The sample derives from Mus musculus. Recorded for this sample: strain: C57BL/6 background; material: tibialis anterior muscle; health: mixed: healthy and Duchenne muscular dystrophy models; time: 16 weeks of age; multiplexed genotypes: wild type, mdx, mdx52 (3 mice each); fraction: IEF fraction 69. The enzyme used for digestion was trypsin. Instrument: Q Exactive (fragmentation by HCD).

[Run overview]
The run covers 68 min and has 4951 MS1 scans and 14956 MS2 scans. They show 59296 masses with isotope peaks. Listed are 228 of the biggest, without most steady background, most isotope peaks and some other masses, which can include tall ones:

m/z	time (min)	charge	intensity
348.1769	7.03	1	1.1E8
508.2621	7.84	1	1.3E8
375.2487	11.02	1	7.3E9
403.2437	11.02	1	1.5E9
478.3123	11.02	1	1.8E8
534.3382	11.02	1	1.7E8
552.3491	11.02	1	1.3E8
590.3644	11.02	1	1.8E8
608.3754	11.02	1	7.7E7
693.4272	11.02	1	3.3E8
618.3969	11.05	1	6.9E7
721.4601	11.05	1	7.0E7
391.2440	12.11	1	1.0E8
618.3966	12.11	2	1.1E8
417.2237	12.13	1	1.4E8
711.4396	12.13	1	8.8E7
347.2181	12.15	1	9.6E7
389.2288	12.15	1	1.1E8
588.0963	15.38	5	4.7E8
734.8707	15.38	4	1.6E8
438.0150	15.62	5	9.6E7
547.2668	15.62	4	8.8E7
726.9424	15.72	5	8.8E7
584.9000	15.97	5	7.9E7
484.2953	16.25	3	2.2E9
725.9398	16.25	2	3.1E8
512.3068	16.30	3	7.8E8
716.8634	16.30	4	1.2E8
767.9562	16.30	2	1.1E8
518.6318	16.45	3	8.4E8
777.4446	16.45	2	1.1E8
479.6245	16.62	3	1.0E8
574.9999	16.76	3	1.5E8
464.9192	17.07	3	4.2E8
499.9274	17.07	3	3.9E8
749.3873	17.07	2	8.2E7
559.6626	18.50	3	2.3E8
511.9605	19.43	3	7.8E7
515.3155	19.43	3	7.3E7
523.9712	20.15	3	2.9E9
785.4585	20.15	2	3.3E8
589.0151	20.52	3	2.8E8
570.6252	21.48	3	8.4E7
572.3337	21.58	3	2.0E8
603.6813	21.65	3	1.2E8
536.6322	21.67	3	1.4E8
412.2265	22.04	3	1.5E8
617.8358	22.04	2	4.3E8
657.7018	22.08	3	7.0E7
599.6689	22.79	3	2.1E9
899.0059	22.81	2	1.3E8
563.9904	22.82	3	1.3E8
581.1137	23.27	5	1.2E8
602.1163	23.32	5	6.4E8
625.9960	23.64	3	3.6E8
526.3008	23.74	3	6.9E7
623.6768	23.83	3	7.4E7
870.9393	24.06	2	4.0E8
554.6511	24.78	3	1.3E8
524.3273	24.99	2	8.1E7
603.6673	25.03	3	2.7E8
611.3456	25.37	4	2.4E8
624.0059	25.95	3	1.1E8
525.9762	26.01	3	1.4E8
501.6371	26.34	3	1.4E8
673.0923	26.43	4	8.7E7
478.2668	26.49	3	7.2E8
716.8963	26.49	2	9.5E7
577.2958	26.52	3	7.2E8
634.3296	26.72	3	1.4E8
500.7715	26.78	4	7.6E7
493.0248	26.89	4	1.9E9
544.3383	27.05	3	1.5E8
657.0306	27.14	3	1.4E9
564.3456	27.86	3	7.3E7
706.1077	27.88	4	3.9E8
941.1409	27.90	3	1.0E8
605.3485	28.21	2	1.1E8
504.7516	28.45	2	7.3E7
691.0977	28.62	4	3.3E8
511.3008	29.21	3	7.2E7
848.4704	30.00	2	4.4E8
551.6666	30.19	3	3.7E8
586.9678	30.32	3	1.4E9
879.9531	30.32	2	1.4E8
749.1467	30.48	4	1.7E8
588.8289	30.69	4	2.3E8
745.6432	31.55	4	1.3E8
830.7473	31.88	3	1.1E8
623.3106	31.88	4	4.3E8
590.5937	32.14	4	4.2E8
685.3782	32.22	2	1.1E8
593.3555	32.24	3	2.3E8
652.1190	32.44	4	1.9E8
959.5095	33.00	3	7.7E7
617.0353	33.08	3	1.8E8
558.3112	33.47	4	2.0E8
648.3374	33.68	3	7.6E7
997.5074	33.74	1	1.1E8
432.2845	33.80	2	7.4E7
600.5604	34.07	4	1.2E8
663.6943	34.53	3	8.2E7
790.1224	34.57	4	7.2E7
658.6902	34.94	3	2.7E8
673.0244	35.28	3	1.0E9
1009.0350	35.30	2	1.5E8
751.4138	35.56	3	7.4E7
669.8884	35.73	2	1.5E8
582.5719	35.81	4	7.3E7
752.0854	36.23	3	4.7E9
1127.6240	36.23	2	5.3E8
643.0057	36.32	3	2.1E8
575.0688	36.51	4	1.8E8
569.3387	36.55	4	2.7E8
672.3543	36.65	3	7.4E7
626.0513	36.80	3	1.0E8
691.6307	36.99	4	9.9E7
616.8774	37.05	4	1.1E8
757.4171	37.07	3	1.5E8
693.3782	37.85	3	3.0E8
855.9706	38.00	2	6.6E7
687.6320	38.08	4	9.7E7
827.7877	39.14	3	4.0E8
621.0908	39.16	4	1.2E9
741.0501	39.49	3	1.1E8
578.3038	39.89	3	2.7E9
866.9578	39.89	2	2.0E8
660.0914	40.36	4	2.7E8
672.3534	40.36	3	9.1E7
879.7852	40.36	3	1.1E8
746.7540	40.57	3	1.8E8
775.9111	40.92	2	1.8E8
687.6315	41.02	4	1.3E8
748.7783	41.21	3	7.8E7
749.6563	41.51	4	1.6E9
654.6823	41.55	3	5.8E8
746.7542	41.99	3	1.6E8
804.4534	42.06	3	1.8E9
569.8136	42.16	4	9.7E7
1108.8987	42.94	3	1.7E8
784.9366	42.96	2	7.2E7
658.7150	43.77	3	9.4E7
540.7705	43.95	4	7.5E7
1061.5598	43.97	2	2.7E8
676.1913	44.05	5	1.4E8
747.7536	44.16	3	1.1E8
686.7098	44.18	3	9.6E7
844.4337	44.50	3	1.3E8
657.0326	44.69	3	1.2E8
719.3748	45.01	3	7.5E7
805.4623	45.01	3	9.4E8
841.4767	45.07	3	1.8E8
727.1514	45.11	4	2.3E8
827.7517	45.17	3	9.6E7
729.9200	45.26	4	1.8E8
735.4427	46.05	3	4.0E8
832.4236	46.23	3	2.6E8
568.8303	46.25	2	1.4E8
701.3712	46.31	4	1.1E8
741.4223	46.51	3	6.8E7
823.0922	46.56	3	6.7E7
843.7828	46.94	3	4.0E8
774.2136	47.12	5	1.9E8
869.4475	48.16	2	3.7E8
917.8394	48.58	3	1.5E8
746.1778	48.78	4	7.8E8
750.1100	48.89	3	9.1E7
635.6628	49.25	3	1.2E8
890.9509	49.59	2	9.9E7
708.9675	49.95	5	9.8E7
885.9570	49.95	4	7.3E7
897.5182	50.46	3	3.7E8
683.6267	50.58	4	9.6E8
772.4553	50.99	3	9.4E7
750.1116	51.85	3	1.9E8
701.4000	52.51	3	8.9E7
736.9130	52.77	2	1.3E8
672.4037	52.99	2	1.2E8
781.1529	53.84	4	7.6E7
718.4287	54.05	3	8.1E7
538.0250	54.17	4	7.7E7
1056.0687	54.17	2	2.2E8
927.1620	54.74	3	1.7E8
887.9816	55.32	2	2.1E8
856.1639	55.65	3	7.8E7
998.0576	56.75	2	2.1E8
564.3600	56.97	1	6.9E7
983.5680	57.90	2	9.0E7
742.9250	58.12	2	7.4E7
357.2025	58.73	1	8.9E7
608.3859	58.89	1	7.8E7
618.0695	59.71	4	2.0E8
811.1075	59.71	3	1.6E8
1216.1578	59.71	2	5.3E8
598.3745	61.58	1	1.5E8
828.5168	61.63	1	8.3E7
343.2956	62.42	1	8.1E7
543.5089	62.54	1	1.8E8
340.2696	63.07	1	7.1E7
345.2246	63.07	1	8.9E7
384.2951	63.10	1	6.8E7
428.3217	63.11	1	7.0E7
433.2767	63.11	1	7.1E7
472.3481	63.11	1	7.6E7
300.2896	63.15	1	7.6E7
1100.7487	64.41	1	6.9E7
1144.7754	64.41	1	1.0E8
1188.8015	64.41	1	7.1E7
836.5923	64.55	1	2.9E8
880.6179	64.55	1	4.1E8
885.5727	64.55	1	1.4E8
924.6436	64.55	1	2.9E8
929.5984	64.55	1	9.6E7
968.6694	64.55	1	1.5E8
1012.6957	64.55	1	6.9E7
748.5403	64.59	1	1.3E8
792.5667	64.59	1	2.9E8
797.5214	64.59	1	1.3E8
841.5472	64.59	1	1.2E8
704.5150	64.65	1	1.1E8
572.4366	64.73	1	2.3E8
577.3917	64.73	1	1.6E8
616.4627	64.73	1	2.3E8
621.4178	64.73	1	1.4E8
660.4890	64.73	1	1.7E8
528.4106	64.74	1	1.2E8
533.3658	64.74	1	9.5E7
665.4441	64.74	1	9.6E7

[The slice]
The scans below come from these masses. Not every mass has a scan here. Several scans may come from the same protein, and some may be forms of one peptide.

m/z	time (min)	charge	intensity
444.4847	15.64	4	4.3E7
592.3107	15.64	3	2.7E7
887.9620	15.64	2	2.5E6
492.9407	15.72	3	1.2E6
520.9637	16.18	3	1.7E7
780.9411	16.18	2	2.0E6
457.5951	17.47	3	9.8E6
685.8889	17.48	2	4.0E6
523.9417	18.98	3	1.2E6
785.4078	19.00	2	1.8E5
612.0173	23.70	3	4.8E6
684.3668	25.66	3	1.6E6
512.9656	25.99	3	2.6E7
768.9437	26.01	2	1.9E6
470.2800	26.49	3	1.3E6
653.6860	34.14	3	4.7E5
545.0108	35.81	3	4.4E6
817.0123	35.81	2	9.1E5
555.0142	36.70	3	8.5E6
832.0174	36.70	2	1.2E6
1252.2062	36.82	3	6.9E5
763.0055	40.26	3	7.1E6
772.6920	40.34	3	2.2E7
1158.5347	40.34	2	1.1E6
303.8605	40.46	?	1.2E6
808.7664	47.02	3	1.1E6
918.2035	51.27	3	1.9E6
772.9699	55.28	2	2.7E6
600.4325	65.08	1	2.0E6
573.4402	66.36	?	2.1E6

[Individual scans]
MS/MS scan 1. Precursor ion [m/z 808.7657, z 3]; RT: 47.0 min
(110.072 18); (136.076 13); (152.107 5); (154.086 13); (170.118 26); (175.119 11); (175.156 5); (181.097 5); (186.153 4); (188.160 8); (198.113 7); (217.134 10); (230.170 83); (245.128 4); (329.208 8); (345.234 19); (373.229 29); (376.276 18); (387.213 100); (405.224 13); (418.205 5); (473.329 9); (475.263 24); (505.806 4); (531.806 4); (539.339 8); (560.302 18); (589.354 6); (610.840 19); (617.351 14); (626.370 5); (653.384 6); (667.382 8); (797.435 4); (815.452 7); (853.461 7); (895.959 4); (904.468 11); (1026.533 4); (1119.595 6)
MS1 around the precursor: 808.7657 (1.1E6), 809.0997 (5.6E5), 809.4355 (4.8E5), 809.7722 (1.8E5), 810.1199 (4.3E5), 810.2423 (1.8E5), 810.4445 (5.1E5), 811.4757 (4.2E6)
Assignment: (+229.16)-E(+14.02)PFPTIYVDSQK(+229.16)ENER 0.40
From: Asparagine--tRNA ligase, cytoplasmic (Nars1, Q8BP47), if the peptide is right
Identified fragments: 175.12 is y1, 418.21 is y3, 1119.60 is y7, 560.30 is y7^2+, 904.47 is y13^2+, 1026.53 is y15^2+, 373.23 is b1, 617.35 is b3, 815.45 is b5, 895.96 is y13-NH3^2+, 797.44 is b5-H2O, 345.23 is a1, 589.35 is a3, 136.08 is imm(Y), 230.17 is whole tag

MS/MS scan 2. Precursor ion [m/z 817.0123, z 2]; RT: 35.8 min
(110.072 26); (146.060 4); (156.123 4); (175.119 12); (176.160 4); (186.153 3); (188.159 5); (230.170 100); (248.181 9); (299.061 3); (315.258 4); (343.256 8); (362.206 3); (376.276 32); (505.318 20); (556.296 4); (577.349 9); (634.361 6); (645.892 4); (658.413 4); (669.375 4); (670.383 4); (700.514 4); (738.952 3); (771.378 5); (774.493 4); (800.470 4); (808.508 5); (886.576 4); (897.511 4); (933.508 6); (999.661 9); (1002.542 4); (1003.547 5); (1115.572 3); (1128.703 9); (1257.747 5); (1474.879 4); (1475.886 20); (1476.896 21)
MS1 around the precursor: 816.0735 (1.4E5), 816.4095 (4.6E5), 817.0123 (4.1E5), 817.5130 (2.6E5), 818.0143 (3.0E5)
Assignment: (+229.16)-LK(+229.16)DAIEEK(+229.16) 0.98
From: Unconventional myosin-Ib (Myo1b, P46735)
Identified fragments: 376.28 is y1, 505.32 is y2, 634.36 is y3, 933.51 is y6, 645.89 is y7^2+, 343.26 is b1, 700.51 is b2, 886.58 is b4, 999.66 is b5, 1128.70 is b6, 1257.75 is b7, 800.47 is y5-H2O, 315.26 is a1, 230.17 is whole tag

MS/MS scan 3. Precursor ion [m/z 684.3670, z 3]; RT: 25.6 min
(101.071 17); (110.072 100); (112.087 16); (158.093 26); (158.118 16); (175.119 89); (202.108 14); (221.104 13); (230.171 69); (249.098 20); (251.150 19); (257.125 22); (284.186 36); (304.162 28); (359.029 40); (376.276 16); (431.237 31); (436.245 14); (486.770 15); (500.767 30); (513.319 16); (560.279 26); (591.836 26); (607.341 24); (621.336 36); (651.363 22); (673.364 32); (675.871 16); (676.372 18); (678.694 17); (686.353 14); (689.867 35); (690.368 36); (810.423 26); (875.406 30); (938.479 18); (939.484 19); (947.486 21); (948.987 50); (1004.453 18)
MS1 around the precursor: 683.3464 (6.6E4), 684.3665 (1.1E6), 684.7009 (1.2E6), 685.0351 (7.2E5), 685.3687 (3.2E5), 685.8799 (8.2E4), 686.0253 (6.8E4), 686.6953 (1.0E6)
Assignment: (+229.16)-RK(+100.02)QEELQHLEQQR 0.80
From: Plectin (Plec, Q9QXS1), if the peptide is right
Identified fragments: 175.12 is y1, 431.24 is y3, 560.28 is y4, 673.36 is y5, 810.42 is y6, 938.48 is y7, 436.25 is b4^2+, 500.77 is b5^2+, 621.34 is b7^2+, 689.87 is b8^2+, 158.09 is y1-NH3, 678.69 is parent-NH3^3+, 251.15 is internal HL, 257.13 is internal QQ, 101.07 is imm(Q), 110.07 is imm(H), 112.09 is imm(R-NH3), 230.17 is whole tag, 690.37 is b8^2+ iso1, 939.48 is y7 iso1

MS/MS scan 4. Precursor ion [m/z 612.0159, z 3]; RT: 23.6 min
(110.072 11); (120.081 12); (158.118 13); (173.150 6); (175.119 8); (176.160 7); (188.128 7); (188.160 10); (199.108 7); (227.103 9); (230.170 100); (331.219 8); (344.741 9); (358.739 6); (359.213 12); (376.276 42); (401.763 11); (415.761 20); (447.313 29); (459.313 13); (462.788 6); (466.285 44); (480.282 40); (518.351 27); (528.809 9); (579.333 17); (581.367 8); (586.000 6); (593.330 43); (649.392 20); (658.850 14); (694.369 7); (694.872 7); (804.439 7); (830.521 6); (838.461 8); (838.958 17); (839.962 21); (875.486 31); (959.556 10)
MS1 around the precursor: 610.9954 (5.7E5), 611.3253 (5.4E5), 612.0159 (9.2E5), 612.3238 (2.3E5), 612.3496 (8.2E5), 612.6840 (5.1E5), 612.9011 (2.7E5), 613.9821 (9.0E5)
Assignment: (+229.16)-EK(+229.16)NEPEMAAK(+229.16) 0.99
From: Alpha-2-macroglobulin receptor-associated protein (Lrpap1, P55302)
Identified fragments: 376.28 is y1, 447.31 is y2, 518.35 is y3, 649.39 is y4, 875.49 is y6, 359.21 is b1, 358.74 is b2^2+, 830.52 is b3, 415.76 is b3^2+, 959.56 is b4, 480.28 is b4^2+, 528.81 is b5^2+, 593.33 is b6^2+, 658.85 is b7^2+, 694.37 is b8^2+, 331.22 is a1, 199.11 is internal EP-CO, 227.10 is internal EP, 230.17 is whole tag, 694.87 is b8^2+ iso1

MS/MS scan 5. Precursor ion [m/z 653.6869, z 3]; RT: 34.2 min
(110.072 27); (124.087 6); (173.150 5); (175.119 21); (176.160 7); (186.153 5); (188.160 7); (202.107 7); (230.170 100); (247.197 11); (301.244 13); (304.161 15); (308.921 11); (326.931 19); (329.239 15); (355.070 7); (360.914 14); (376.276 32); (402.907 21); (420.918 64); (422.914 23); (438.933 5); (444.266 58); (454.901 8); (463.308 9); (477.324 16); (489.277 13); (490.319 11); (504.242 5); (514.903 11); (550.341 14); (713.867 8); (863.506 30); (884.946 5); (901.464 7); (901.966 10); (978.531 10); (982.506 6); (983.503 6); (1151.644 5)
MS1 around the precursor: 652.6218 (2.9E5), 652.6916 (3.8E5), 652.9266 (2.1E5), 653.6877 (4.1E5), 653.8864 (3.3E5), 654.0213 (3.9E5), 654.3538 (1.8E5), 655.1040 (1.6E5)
Assignment: (+229.16)-W(+31.99)GK(+229.16)DSEFEGGK(+229.16) 0.40
From: Nuclear pore complex protein Nup88 (Nup88, Q8CEC0), if the peptide is right
Identified fragments: 376.28 is y1, 490.32 is y3, 982.51 is y7, 489.28 is b4^2+, 230.17 is whole tag, 983.50 is y7 iso1

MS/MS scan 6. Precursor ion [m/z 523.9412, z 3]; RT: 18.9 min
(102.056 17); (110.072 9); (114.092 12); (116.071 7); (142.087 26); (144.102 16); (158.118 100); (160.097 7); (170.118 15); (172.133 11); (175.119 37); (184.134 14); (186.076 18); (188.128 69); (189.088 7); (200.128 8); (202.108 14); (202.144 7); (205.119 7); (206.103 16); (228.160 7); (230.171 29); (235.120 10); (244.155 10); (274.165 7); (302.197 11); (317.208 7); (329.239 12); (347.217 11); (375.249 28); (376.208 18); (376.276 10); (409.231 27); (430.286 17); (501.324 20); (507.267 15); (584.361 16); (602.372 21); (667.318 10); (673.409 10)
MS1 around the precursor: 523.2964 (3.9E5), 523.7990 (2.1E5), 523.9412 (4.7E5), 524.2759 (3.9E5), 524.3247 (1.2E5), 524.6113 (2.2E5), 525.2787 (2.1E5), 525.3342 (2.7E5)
Assignment: (+229.16)-VTATATEEEPHR 0.99
From: SH2 domain-containing adapter protein E (She, Q8BSD5)
Identified fragments: 175.12 is y1, 409.23 is y3, 205.12 is y3^2+, 667.32 is y5, 329.24 is b1, 430.29 is b2, 501.32 is b3, 602.37 is b4, 673.41 is b5, 584.36 is b4-H2O, 102.06 is imm(E), 110.07 is imm(H), 230.17 is whole tag

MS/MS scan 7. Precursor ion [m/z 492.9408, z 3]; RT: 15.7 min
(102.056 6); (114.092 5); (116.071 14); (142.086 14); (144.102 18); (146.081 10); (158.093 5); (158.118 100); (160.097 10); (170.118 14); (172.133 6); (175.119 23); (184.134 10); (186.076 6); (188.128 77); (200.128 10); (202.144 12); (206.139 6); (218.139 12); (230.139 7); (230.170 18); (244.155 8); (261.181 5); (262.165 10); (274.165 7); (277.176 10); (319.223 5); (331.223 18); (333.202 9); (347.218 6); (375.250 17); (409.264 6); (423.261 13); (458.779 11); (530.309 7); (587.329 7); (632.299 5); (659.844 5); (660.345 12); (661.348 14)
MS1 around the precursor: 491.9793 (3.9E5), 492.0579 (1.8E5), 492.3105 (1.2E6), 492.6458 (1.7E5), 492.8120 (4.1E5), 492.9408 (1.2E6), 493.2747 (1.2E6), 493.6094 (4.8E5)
Assignment: (+229.16)-EK(+229.16)EAE(+14.02)NER 0.85
From: Plectin (Plec, Q9QXS1)
Identified fragments: 175.12 is y1, 632.30 is y5, 423.26 is b3^2+, 458.78 is b4^2+, 530.31 is b5^2+, 587.33 is b6^2+, 158.09 is y1-NH3, 102.06 is imm(E), 230.17 is whole tag

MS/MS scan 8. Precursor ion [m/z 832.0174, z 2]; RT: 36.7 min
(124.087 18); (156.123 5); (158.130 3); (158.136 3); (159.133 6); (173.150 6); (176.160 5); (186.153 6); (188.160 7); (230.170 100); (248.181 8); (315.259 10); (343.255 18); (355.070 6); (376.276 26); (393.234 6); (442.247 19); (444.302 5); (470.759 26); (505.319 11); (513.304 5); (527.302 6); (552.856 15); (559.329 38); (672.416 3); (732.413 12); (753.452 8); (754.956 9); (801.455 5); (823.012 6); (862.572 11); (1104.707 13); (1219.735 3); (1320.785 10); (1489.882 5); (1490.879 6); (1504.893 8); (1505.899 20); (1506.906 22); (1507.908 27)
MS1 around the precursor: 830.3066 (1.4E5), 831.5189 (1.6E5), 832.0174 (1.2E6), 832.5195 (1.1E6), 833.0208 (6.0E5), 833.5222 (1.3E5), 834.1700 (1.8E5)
Assignment: (+229.16)-LTDLEK(+229.16)EK(+229.16) 0.99
From: Rho-associated protein kinase 2 (Rock2, P70336)
Identified fragments: 376.28 is y1, 505.32 is y2, 862.57 is y3, 1104.71 is y5, 552.86 is y5^2+, 1219.74 is y6, 1320.79 is y7, 343.26 is b1, 444.30 is b2, 559.33 is b3, 672.42 is b4, 801.46 is b5, 315.26 is a1, 823.01 is parent-H2O^2+, 230.17 is whole tag

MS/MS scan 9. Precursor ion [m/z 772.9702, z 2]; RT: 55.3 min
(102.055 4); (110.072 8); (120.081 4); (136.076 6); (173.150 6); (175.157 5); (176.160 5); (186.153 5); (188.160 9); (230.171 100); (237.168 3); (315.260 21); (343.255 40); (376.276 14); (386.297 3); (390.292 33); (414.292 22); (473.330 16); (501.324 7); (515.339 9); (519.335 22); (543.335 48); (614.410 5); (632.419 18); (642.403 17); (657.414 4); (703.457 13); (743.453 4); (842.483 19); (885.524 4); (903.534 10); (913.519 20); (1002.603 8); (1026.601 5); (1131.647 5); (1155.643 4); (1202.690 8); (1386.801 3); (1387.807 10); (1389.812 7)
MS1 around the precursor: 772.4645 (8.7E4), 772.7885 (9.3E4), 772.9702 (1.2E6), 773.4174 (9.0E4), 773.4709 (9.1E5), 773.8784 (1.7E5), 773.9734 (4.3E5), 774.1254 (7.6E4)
Assignment: (+229.16)-LAEVEAALE(+14.02)K(+229.16) 0.90
From: Plectin (Plec, Q9QXS1)
Identified fragments: 376.28 is y1, 519.34 is y2, 632.42 is y3, 703.46 is y4, 903.53 is y6, 1002.60 is y7, 1131.65 is y8, 1202.69 is y9, 343.26 is b1, 414.29 is b2, 543.34 is b3, 642.40 is b4, 842.48 is b6, 913.52 is b7, 1026.60 is b8, 501.32 is y2-H2O, 614.41 is y3-H2O, 885.52 is y6-H2O, 315.26 is a1, 386.30 is a2, 515.34 is a3, 102.06 is imm(E), 230.17 is whole tag

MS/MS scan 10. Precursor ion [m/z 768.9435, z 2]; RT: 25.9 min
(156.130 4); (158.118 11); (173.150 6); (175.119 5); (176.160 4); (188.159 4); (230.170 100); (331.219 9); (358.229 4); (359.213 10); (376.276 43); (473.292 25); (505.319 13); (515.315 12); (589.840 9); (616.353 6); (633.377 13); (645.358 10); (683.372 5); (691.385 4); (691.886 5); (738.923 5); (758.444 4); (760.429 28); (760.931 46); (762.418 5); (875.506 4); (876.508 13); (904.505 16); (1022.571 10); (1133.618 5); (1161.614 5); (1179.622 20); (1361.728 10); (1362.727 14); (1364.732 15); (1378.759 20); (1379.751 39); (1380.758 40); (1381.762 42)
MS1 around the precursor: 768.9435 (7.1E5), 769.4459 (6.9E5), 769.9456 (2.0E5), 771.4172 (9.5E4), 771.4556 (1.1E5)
Assignment: (+229.16)-ERFIEQEK(+229.16) 0.99
From: Plectin (Plec, Q9QXS1)
Identified fragments: 376.28 is y1, 505.32 is y2, 633.38 is y3, 762.42 is y4, 875.51 is y5, 1022.57 is y6, 589.84 is y7^2+, 359.21 is b1, 515.32 is b2, 904.51 is b5, 1161.61 is b7, 616.35 is y3-NH3, 645.36 is b3-NH3, 758.44 is b4-NH3, 331.22 is a1, 1133.62 is a7, 760.43 is parent-NH3^2+, 230.17 is whole tag, 760.93 is parent-NH3^2+ iso1

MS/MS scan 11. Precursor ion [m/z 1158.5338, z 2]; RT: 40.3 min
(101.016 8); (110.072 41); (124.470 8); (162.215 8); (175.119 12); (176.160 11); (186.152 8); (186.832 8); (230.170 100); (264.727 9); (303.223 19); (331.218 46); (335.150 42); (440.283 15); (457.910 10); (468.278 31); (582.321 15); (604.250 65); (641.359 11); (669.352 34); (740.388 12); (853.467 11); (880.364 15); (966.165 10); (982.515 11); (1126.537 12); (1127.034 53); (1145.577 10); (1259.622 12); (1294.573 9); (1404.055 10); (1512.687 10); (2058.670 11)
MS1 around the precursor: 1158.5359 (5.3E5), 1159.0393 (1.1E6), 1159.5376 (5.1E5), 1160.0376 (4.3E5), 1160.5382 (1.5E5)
Assignment: (+229.16)-THNSALEYNIFEGM(+15.99)EC(+57.02)R 0.99
From: Dihydropyrimidinase-related protein 2 (Dpysl2, O08553)
Identified fragments: 175.12 is y1, 335.15 is y2, 331.22 is b1, 468.28 is b2, 582.32 is b3, 669.35 is b4, 740.39 is b5, 853.47 is b6, 982.52 is b7, 1145.58 is b8, 1259.62 is b9, 604.25 is y5-CH4SO, 880.36 is y7-CH4SO, 1512.69 is y12-CH4SO, 303.22 is a1, 440.28 is a2, 641.36 is a4, 1126.54 is parent-CH4SO^2+, 110.07 is imm(H), 230.17 is whole tag

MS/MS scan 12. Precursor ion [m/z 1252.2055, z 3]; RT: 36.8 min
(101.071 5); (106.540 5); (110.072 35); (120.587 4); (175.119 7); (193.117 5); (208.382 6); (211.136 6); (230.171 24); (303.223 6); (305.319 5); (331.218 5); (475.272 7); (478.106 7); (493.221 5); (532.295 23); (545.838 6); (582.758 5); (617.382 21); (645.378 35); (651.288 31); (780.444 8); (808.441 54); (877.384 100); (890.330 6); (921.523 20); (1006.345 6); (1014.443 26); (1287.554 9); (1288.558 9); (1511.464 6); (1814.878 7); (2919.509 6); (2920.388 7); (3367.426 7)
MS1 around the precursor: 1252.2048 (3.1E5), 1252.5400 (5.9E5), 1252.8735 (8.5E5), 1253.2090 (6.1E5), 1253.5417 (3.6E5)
Assignment: (+229.16)-TGSGLYLGQC(+57.02)ELC(+57.02)EC(+57.02)NGHSDLC(+57.02)HPETGAC(+57.02)SR 0.90
From: Basement membrane-specific heparan sulfate proteoglycan core protein (Hspg2, E9PZ16)
Identified fragments: 175.12 is y1, 493.22 is y4, 651.29 is y6, 877.38 is y8, 1014.44 is y9, 1287.55 is y11, 331.22 is b1, 475.27 is b3, 532.30 is b4, 645.38 is b5, 808.44 is b6, 921.52 is b7, 303.22 is a1, 617.38 is a5, 780.44 is a6, 101.07 is imm(Q), 110.07 is imm(H), 230.17 is whole tag, 1288.56 is y11 iso1

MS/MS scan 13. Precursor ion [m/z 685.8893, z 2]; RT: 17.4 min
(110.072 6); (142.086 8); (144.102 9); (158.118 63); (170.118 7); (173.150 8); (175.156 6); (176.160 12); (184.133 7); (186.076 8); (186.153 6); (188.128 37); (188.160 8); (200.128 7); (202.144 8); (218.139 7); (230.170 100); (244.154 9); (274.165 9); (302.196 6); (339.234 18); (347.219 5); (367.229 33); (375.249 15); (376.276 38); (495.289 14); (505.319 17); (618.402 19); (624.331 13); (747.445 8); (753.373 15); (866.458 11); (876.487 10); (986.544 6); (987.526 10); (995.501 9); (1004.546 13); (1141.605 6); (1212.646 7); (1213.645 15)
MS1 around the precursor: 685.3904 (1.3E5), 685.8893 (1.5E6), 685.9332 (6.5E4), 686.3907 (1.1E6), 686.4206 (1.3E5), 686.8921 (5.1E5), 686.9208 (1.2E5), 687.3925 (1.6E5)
Assignment: (+229.16)-HQEELEK(+229.16) 0.99
From: Sodium channel protein type 4 subunit alpha (Scn4a, Q9ER60)
Identified fragments: 376.28 is y1, 505.32 is y2, 618.40 is y3, 747.45 is y4, 876.49 is y5, 1004.55 is y6, 367.23 is b1, 495.29 is b2, 624.33 is b3, 753.37 is b4, 866.46 is b5, 995.50 is b6, 986.54 is y6-H2O, 987.53 is y6-NH3, 339.23 is a1, 110.07 is imm(H), 230.17 is whole tag

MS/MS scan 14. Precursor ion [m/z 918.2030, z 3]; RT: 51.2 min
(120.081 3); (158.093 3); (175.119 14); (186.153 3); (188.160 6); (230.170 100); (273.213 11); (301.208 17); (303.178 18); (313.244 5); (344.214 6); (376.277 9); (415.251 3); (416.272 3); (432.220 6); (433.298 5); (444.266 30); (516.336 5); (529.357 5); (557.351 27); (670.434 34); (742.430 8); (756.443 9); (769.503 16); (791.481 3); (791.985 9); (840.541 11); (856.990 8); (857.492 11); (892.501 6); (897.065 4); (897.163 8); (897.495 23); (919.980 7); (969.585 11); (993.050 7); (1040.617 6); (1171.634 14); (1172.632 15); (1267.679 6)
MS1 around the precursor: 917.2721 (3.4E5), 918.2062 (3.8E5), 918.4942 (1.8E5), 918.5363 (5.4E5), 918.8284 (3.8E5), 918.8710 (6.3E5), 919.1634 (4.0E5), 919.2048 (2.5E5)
Assignment: (+229.16)-AE(+14.02)LLVAEAPSK(+229.16)PITVTVEEQR 0.90
From: Basement membrane-specific heparan sulfate proteoglycan core protein (Hspg2, E9PZ16)
Identified fragments: 175.12 is y1, 303.18 is y2, 432.22 is y3, 1171.63 is y10, 856.99 is y13^2+, 301.21 is b1, 444.27 is b2, 557.35 is b3, 670.43 is b4, 769.50 is b5, 840.54 is b6, 969.59 is b7, 1040.62 is b8, 791.48 is b11^2+, 158.09 is y1-NH3, 756.44 is y11-NH3^2+, 273.21 is a1, 416.27 is a2, 529.36 is a3, 230.17 is whole tag, 857.49 is y13^2+ iso1, 1172.63 is y10 iso1

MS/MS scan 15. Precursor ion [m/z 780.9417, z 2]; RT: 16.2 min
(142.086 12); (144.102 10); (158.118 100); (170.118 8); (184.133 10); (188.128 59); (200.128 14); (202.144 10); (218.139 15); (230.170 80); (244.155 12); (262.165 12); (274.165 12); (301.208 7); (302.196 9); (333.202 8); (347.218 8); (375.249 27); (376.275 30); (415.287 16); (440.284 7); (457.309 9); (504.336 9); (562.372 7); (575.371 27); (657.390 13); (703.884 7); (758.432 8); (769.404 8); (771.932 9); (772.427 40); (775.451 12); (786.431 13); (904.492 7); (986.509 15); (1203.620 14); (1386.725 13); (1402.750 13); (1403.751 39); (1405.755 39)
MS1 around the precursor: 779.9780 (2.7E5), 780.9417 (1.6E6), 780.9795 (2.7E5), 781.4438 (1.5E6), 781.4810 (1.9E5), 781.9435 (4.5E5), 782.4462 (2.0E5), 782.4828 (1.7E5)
Assignment: (+229.16)-ARAEEAEAQK(+229.16) 0.99
From: Plectin (Plec, Q9QXS1)
Identified fragments: 376.28 is y1, 504.34 is y2, 575.37 is y3, 775.45 is y5, 904.49 is y6, 301.21 is b1, 457.31 is b2, 657.39 is b4, 786.43 is b5, 986.51 is b7, 758.43 is y5-NH3, 440.28 is b2-NH3, 769.40 is b5-NH3, 771.93 is parent-H2O^2+, 772.43 is parent-NH3^2+, 230.17 is whole tag

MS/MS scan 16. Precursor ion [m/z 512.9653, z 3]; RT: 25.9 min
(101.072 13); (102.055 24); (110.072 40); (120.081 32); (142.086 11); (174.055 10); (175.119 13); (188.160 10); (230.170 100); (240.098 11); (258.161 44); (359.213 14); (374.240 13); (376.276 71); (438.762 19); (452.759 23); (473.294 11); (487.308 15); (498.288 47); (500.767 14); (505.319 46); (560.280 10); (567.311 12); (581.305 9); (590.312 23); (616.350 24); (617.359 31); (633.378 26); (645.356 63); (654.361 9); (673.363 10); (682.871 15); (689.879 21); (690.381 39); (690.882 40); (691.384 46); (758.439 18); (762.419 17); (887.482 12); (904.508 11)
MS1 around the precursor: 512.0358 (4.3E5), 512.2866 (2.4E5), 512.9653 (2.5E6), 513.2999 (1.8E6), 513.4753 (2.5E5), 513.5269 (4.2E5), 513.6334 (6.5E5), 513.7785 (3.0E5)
Same neutral mass as scan 10, at another charge and at about the same time. Shared peaks include scan 10's b1, b5, y1, y2, y3 and y4.
Assignment: (+229.16)-ERFIEQEK(+229.16) 0.99
From: Plectin (Plec, Q9QXS1)
Identified fragments: 376.28 is y1, 505.32 is y2, 633.38 is y3, 762.42 is y4, 359.21 is b1, 258.16 is b2^2+, 904.51 is b5, 452.76 is b5^2+, 581.31 is b7^2+, 487.31 is y2-H2O, 616.35 is y3-NH3, 498.29 is b2-NH3, 645.36 is b3-NH3, 758.44 is b4-NH3, 887.48 is b5-NH3, 101.07 is imm(Q), 102.06 is imm(E), 120.08 is imm(F), 230.17 is whole tag

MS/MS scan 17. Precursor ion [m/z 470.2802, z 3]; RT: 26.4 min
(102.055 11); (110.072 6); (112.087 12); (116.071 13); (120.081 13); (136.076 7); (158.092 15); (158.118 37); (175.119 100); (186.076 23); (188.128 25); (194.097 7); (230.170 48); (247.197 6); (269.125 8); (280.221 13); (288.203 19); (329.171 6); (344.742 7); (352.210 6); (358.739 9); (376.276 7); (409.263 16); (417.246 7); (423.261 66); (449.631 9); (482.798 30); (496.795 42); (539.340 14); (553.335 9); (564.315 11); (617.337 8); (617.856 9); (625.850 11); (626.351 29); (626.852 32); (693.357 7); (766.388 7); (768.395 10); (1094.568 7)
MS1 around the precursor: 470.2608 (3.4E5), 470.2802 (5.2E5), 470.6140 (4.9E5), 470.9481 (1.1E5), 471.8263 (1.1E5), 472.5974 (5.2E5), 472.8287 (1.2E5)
Assignment: (+229.16)-K(+229.16)EEFIER 0.98
From: Protein Daple (Ccdc88c, Q6VGS5)
Identified fragments: 175.12 is y1, 417.25 is y3, 564.32 is y4, 693.36 is y5, 358.74 is b2^2+, 423.26 is b3^2+, 496.80 is b4^2+, 553.34 is b5^2+, 617.86 is b6^2+, 158.09 is y1-NH3, 102.06 is imm(E), 112.09 is imm(R-NH3), 120.08 is imm(F), 230.17 is whole tag

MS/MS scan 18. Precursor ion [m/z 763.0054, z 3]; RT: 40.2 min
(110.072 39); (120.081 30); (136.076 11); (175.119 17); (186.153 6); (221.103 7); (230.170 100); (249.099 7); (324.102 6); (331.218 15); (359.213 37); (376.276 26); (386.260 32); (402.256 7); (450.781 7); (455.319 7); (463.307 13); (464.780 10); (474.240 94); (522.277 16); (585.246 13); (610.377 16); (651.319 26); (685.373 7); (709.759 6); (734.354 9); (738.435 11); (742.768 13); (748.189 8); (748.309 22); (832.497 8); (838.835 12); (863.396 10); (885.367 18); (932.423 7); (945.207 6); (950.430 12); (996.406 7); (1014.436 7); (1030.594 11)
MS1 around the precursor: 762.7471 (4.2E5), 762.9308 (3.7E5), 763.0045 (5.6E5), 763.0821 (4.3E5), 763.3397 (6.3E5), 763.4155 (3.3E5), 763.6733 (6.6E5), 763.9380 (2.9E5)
Assignment: (+229.16)-EYEM(+15.99)ESLFQHYC(+57.02)YSR 0.99
From: Xaa-Pro dipeptidase (Pepd, Q11136)
Identified fragments: 175.12 is y1, 585.25 is y4, 748.31 is y5, 885.37 is y6, 359.21 is b1, 522.28 is b2, 651.32 is b3, 1014.44 is b6, 734.35 is b4-CH4SO, 863.40 is b5-CH4SO, 950.43 is b6-CH4SO, 331.22 is a1, 110.07 is imm(H), 120.08 is imm(F), 136.08 is imm(Y), 230.17 is whole tag

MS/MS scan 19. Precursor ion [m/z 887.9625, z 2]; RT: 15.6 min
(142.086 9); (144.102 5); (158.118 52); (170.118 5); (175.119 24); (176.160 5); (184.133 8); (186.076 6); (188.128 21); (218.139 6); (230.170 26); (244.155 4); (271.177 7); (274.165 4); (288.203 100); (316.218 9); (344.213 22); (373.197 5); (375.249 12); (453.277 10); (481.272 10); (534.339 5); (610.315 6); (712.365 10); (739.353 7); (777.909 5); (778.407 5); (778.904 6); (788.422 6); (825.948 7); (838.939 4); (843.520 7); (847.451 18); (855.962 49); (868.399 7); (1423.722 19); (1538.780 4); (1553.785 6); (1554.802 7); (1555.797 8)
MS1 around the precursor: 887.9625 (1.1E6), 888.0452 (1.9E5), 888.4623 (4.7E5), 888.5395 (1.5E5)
Assignment: (+229.16)-NHEEEM(+15.99)K(+229.16)DLR 0.99
From: Keratin, type I cytoskeletal 10 (KRT10, P13645, Homo sapiens) (or a close relative), a common contaminant
Identified fragments: 175.12 is y1, 288.20 is y2, 344.21 is b1, 481.27 is b2, 610.32 is b3, 739.35 is b4, 868.40 is b5, 271.18 is y2-NH3, 843.52 is y5-CH4SO, 1423.72 is b8-CH4SO, 316.22 is a1, 453.28 is a2, 855.96 is parent-CH4SO^2+, 230.17 is whole tag

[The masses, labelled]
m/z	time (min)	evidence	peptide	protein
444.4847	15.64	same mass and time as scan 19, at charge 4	(+229.16)-NHEEEM(+15.99)K(+229.16)DLR	KRT10 of Homo sapiens (or a close relative), a contaminant
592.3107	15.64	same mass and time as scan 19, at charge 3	(+229.16)-NHEEEM(+15.99)K(+229.16)DLR	KRT10 of Homo sapiens (or a close relative), a contaminant
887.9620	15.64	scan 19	(+229.16)-NHEEEM(+15.99)K(+229.16)DLR	KRT10 of Homo sapiens (or a close relative), a contaminant
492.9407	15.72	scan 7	(+229.16)-EK(+229.16)EAE(+14.02)NER	Plec
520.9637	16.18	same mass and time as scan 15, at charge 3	(+229.16)-ARAEEAEAQK(+229.16)	Plec
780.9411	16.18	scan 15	(+229.16)-ARAEEAEAQK(+229.16)	Plec
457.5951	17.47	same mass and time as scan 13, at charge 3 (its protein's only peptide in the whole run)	(+229.16)-HQEELEK(+229.16)	Scn4a (rests on one peptide)
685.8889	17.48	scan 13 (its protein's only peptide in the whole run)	(+229.16)-HQEELEK(+229.16)	Scn4a (rests on one peptide)
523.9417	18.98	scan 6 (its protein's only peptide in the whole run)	(+229.16)-VTATATEEEPHR	She (rests on one peptide)
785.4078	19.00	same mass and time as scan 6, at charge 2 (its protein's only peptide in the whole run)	(+229.16)-VTATATEEEPHR	She (rests on one peptide)
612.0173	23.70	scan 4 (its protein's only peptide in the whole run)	(+229.16)-EK(+229.16)NEPEMAAK(+229.16)	Lrpap1 (rests on one peptide)
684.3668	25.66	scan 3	(+229.16)-RK(+100.02)QEELQHLEQQR (uncertain)	Plec, if the peptide is right
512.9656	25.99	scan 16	(+229.16)-ERFIEQEK(+229.16)	Plec
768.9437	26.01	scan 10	(+229.16)-ERFIEQEK(+229.16)	Plec
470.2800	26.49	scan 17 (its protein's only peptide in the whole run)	(+229.16)-K(+229.16)EEFIER	Ccdc88c (rests on one peptide)
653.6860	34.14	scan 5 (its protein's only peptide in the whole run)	(+229.16)-W(+31.99)GK(+229.16)DSEFEGGK(+229.16) (only a guess)	Nup88, if the peptide is right (rests on one peptide)
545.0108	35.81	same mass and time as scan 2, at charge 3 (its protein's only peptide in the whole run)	(+229.16)-LK(+229.16)DAIEEK(+229.16)	Myo1b (rests on one peptide)
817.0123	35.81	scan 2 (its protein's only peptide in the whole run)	(+229.16)-LK(+229.16)DAIEEK(+229.16)	Myo1b (rests on one peptide)
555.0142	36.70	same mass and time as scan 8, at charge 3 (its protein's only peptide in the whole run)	(+229.16)-LTDLEK(+229.16)EK(+229.16)	Rock2 (rests on one peptide)
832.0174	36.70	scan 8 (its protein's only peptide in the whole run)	(+229.16)-LTDLEK(+229.16)EK(+229.16)	Rock2 (rests on one peptide)
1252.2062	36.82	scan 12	(+229.16)-TGSGLYLGQC(+57.02)ELC(+57.02)EC(+57.02)NGHSDLC(+57.02)HPETGAC(+57.02)SR	Hspg2
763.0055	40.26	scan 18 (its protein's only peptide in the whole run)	(+229.16)-EYEM(+15.99)ESLFQHYC(+57.02)YSR	Pepd (rests on one peptide)
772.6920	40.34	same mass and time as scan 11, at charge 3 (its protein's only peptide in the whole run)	(+229.16)-THNSALEYNIFEGM(+15.99)EC(+57.02)R	Dpysl2 (rests on one peptide)
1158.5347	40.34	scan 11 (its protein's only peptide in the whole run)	(+229.16)-THNSALEYNIFEGM(+15.99)EC(+57.02)R	Dpysl2 (rests on one peptide)
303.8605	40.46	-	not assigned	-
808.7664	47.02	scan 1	(+229.16)-E(+14.02)PFPTIYVDSQK(+229.16)ENER (only a guess)	Nars1, if the peptide is right
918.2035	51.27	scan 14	(+229.16)-AE(+14.02)LLVAEAPSK(+229.16)PITVTVEEQR	Hspg2
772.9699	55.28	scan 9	(+229.16)-LAEVEAALE(+14.02)K(+229.16)	Plec
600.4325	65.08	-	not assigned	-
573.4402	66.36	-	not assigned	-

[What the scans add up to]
- Scans 7, 9, 10, 15 and 16: 4 peptides of Plectin (Plec, Q9QXS1). These scans cover residues 1507-1516, 1625-1634, 2003-2010 and 2651-2658 of its 4691 residues. Scan 3 may belong here too.
- Scans 12 and 14: 2 peptides of Basement membrane-specific heparan sulfate proteoglycan core protein (Hspg2, E9PZ16). These scans cover residues 1551-1581 and 1758-1778 of its 4383 residues.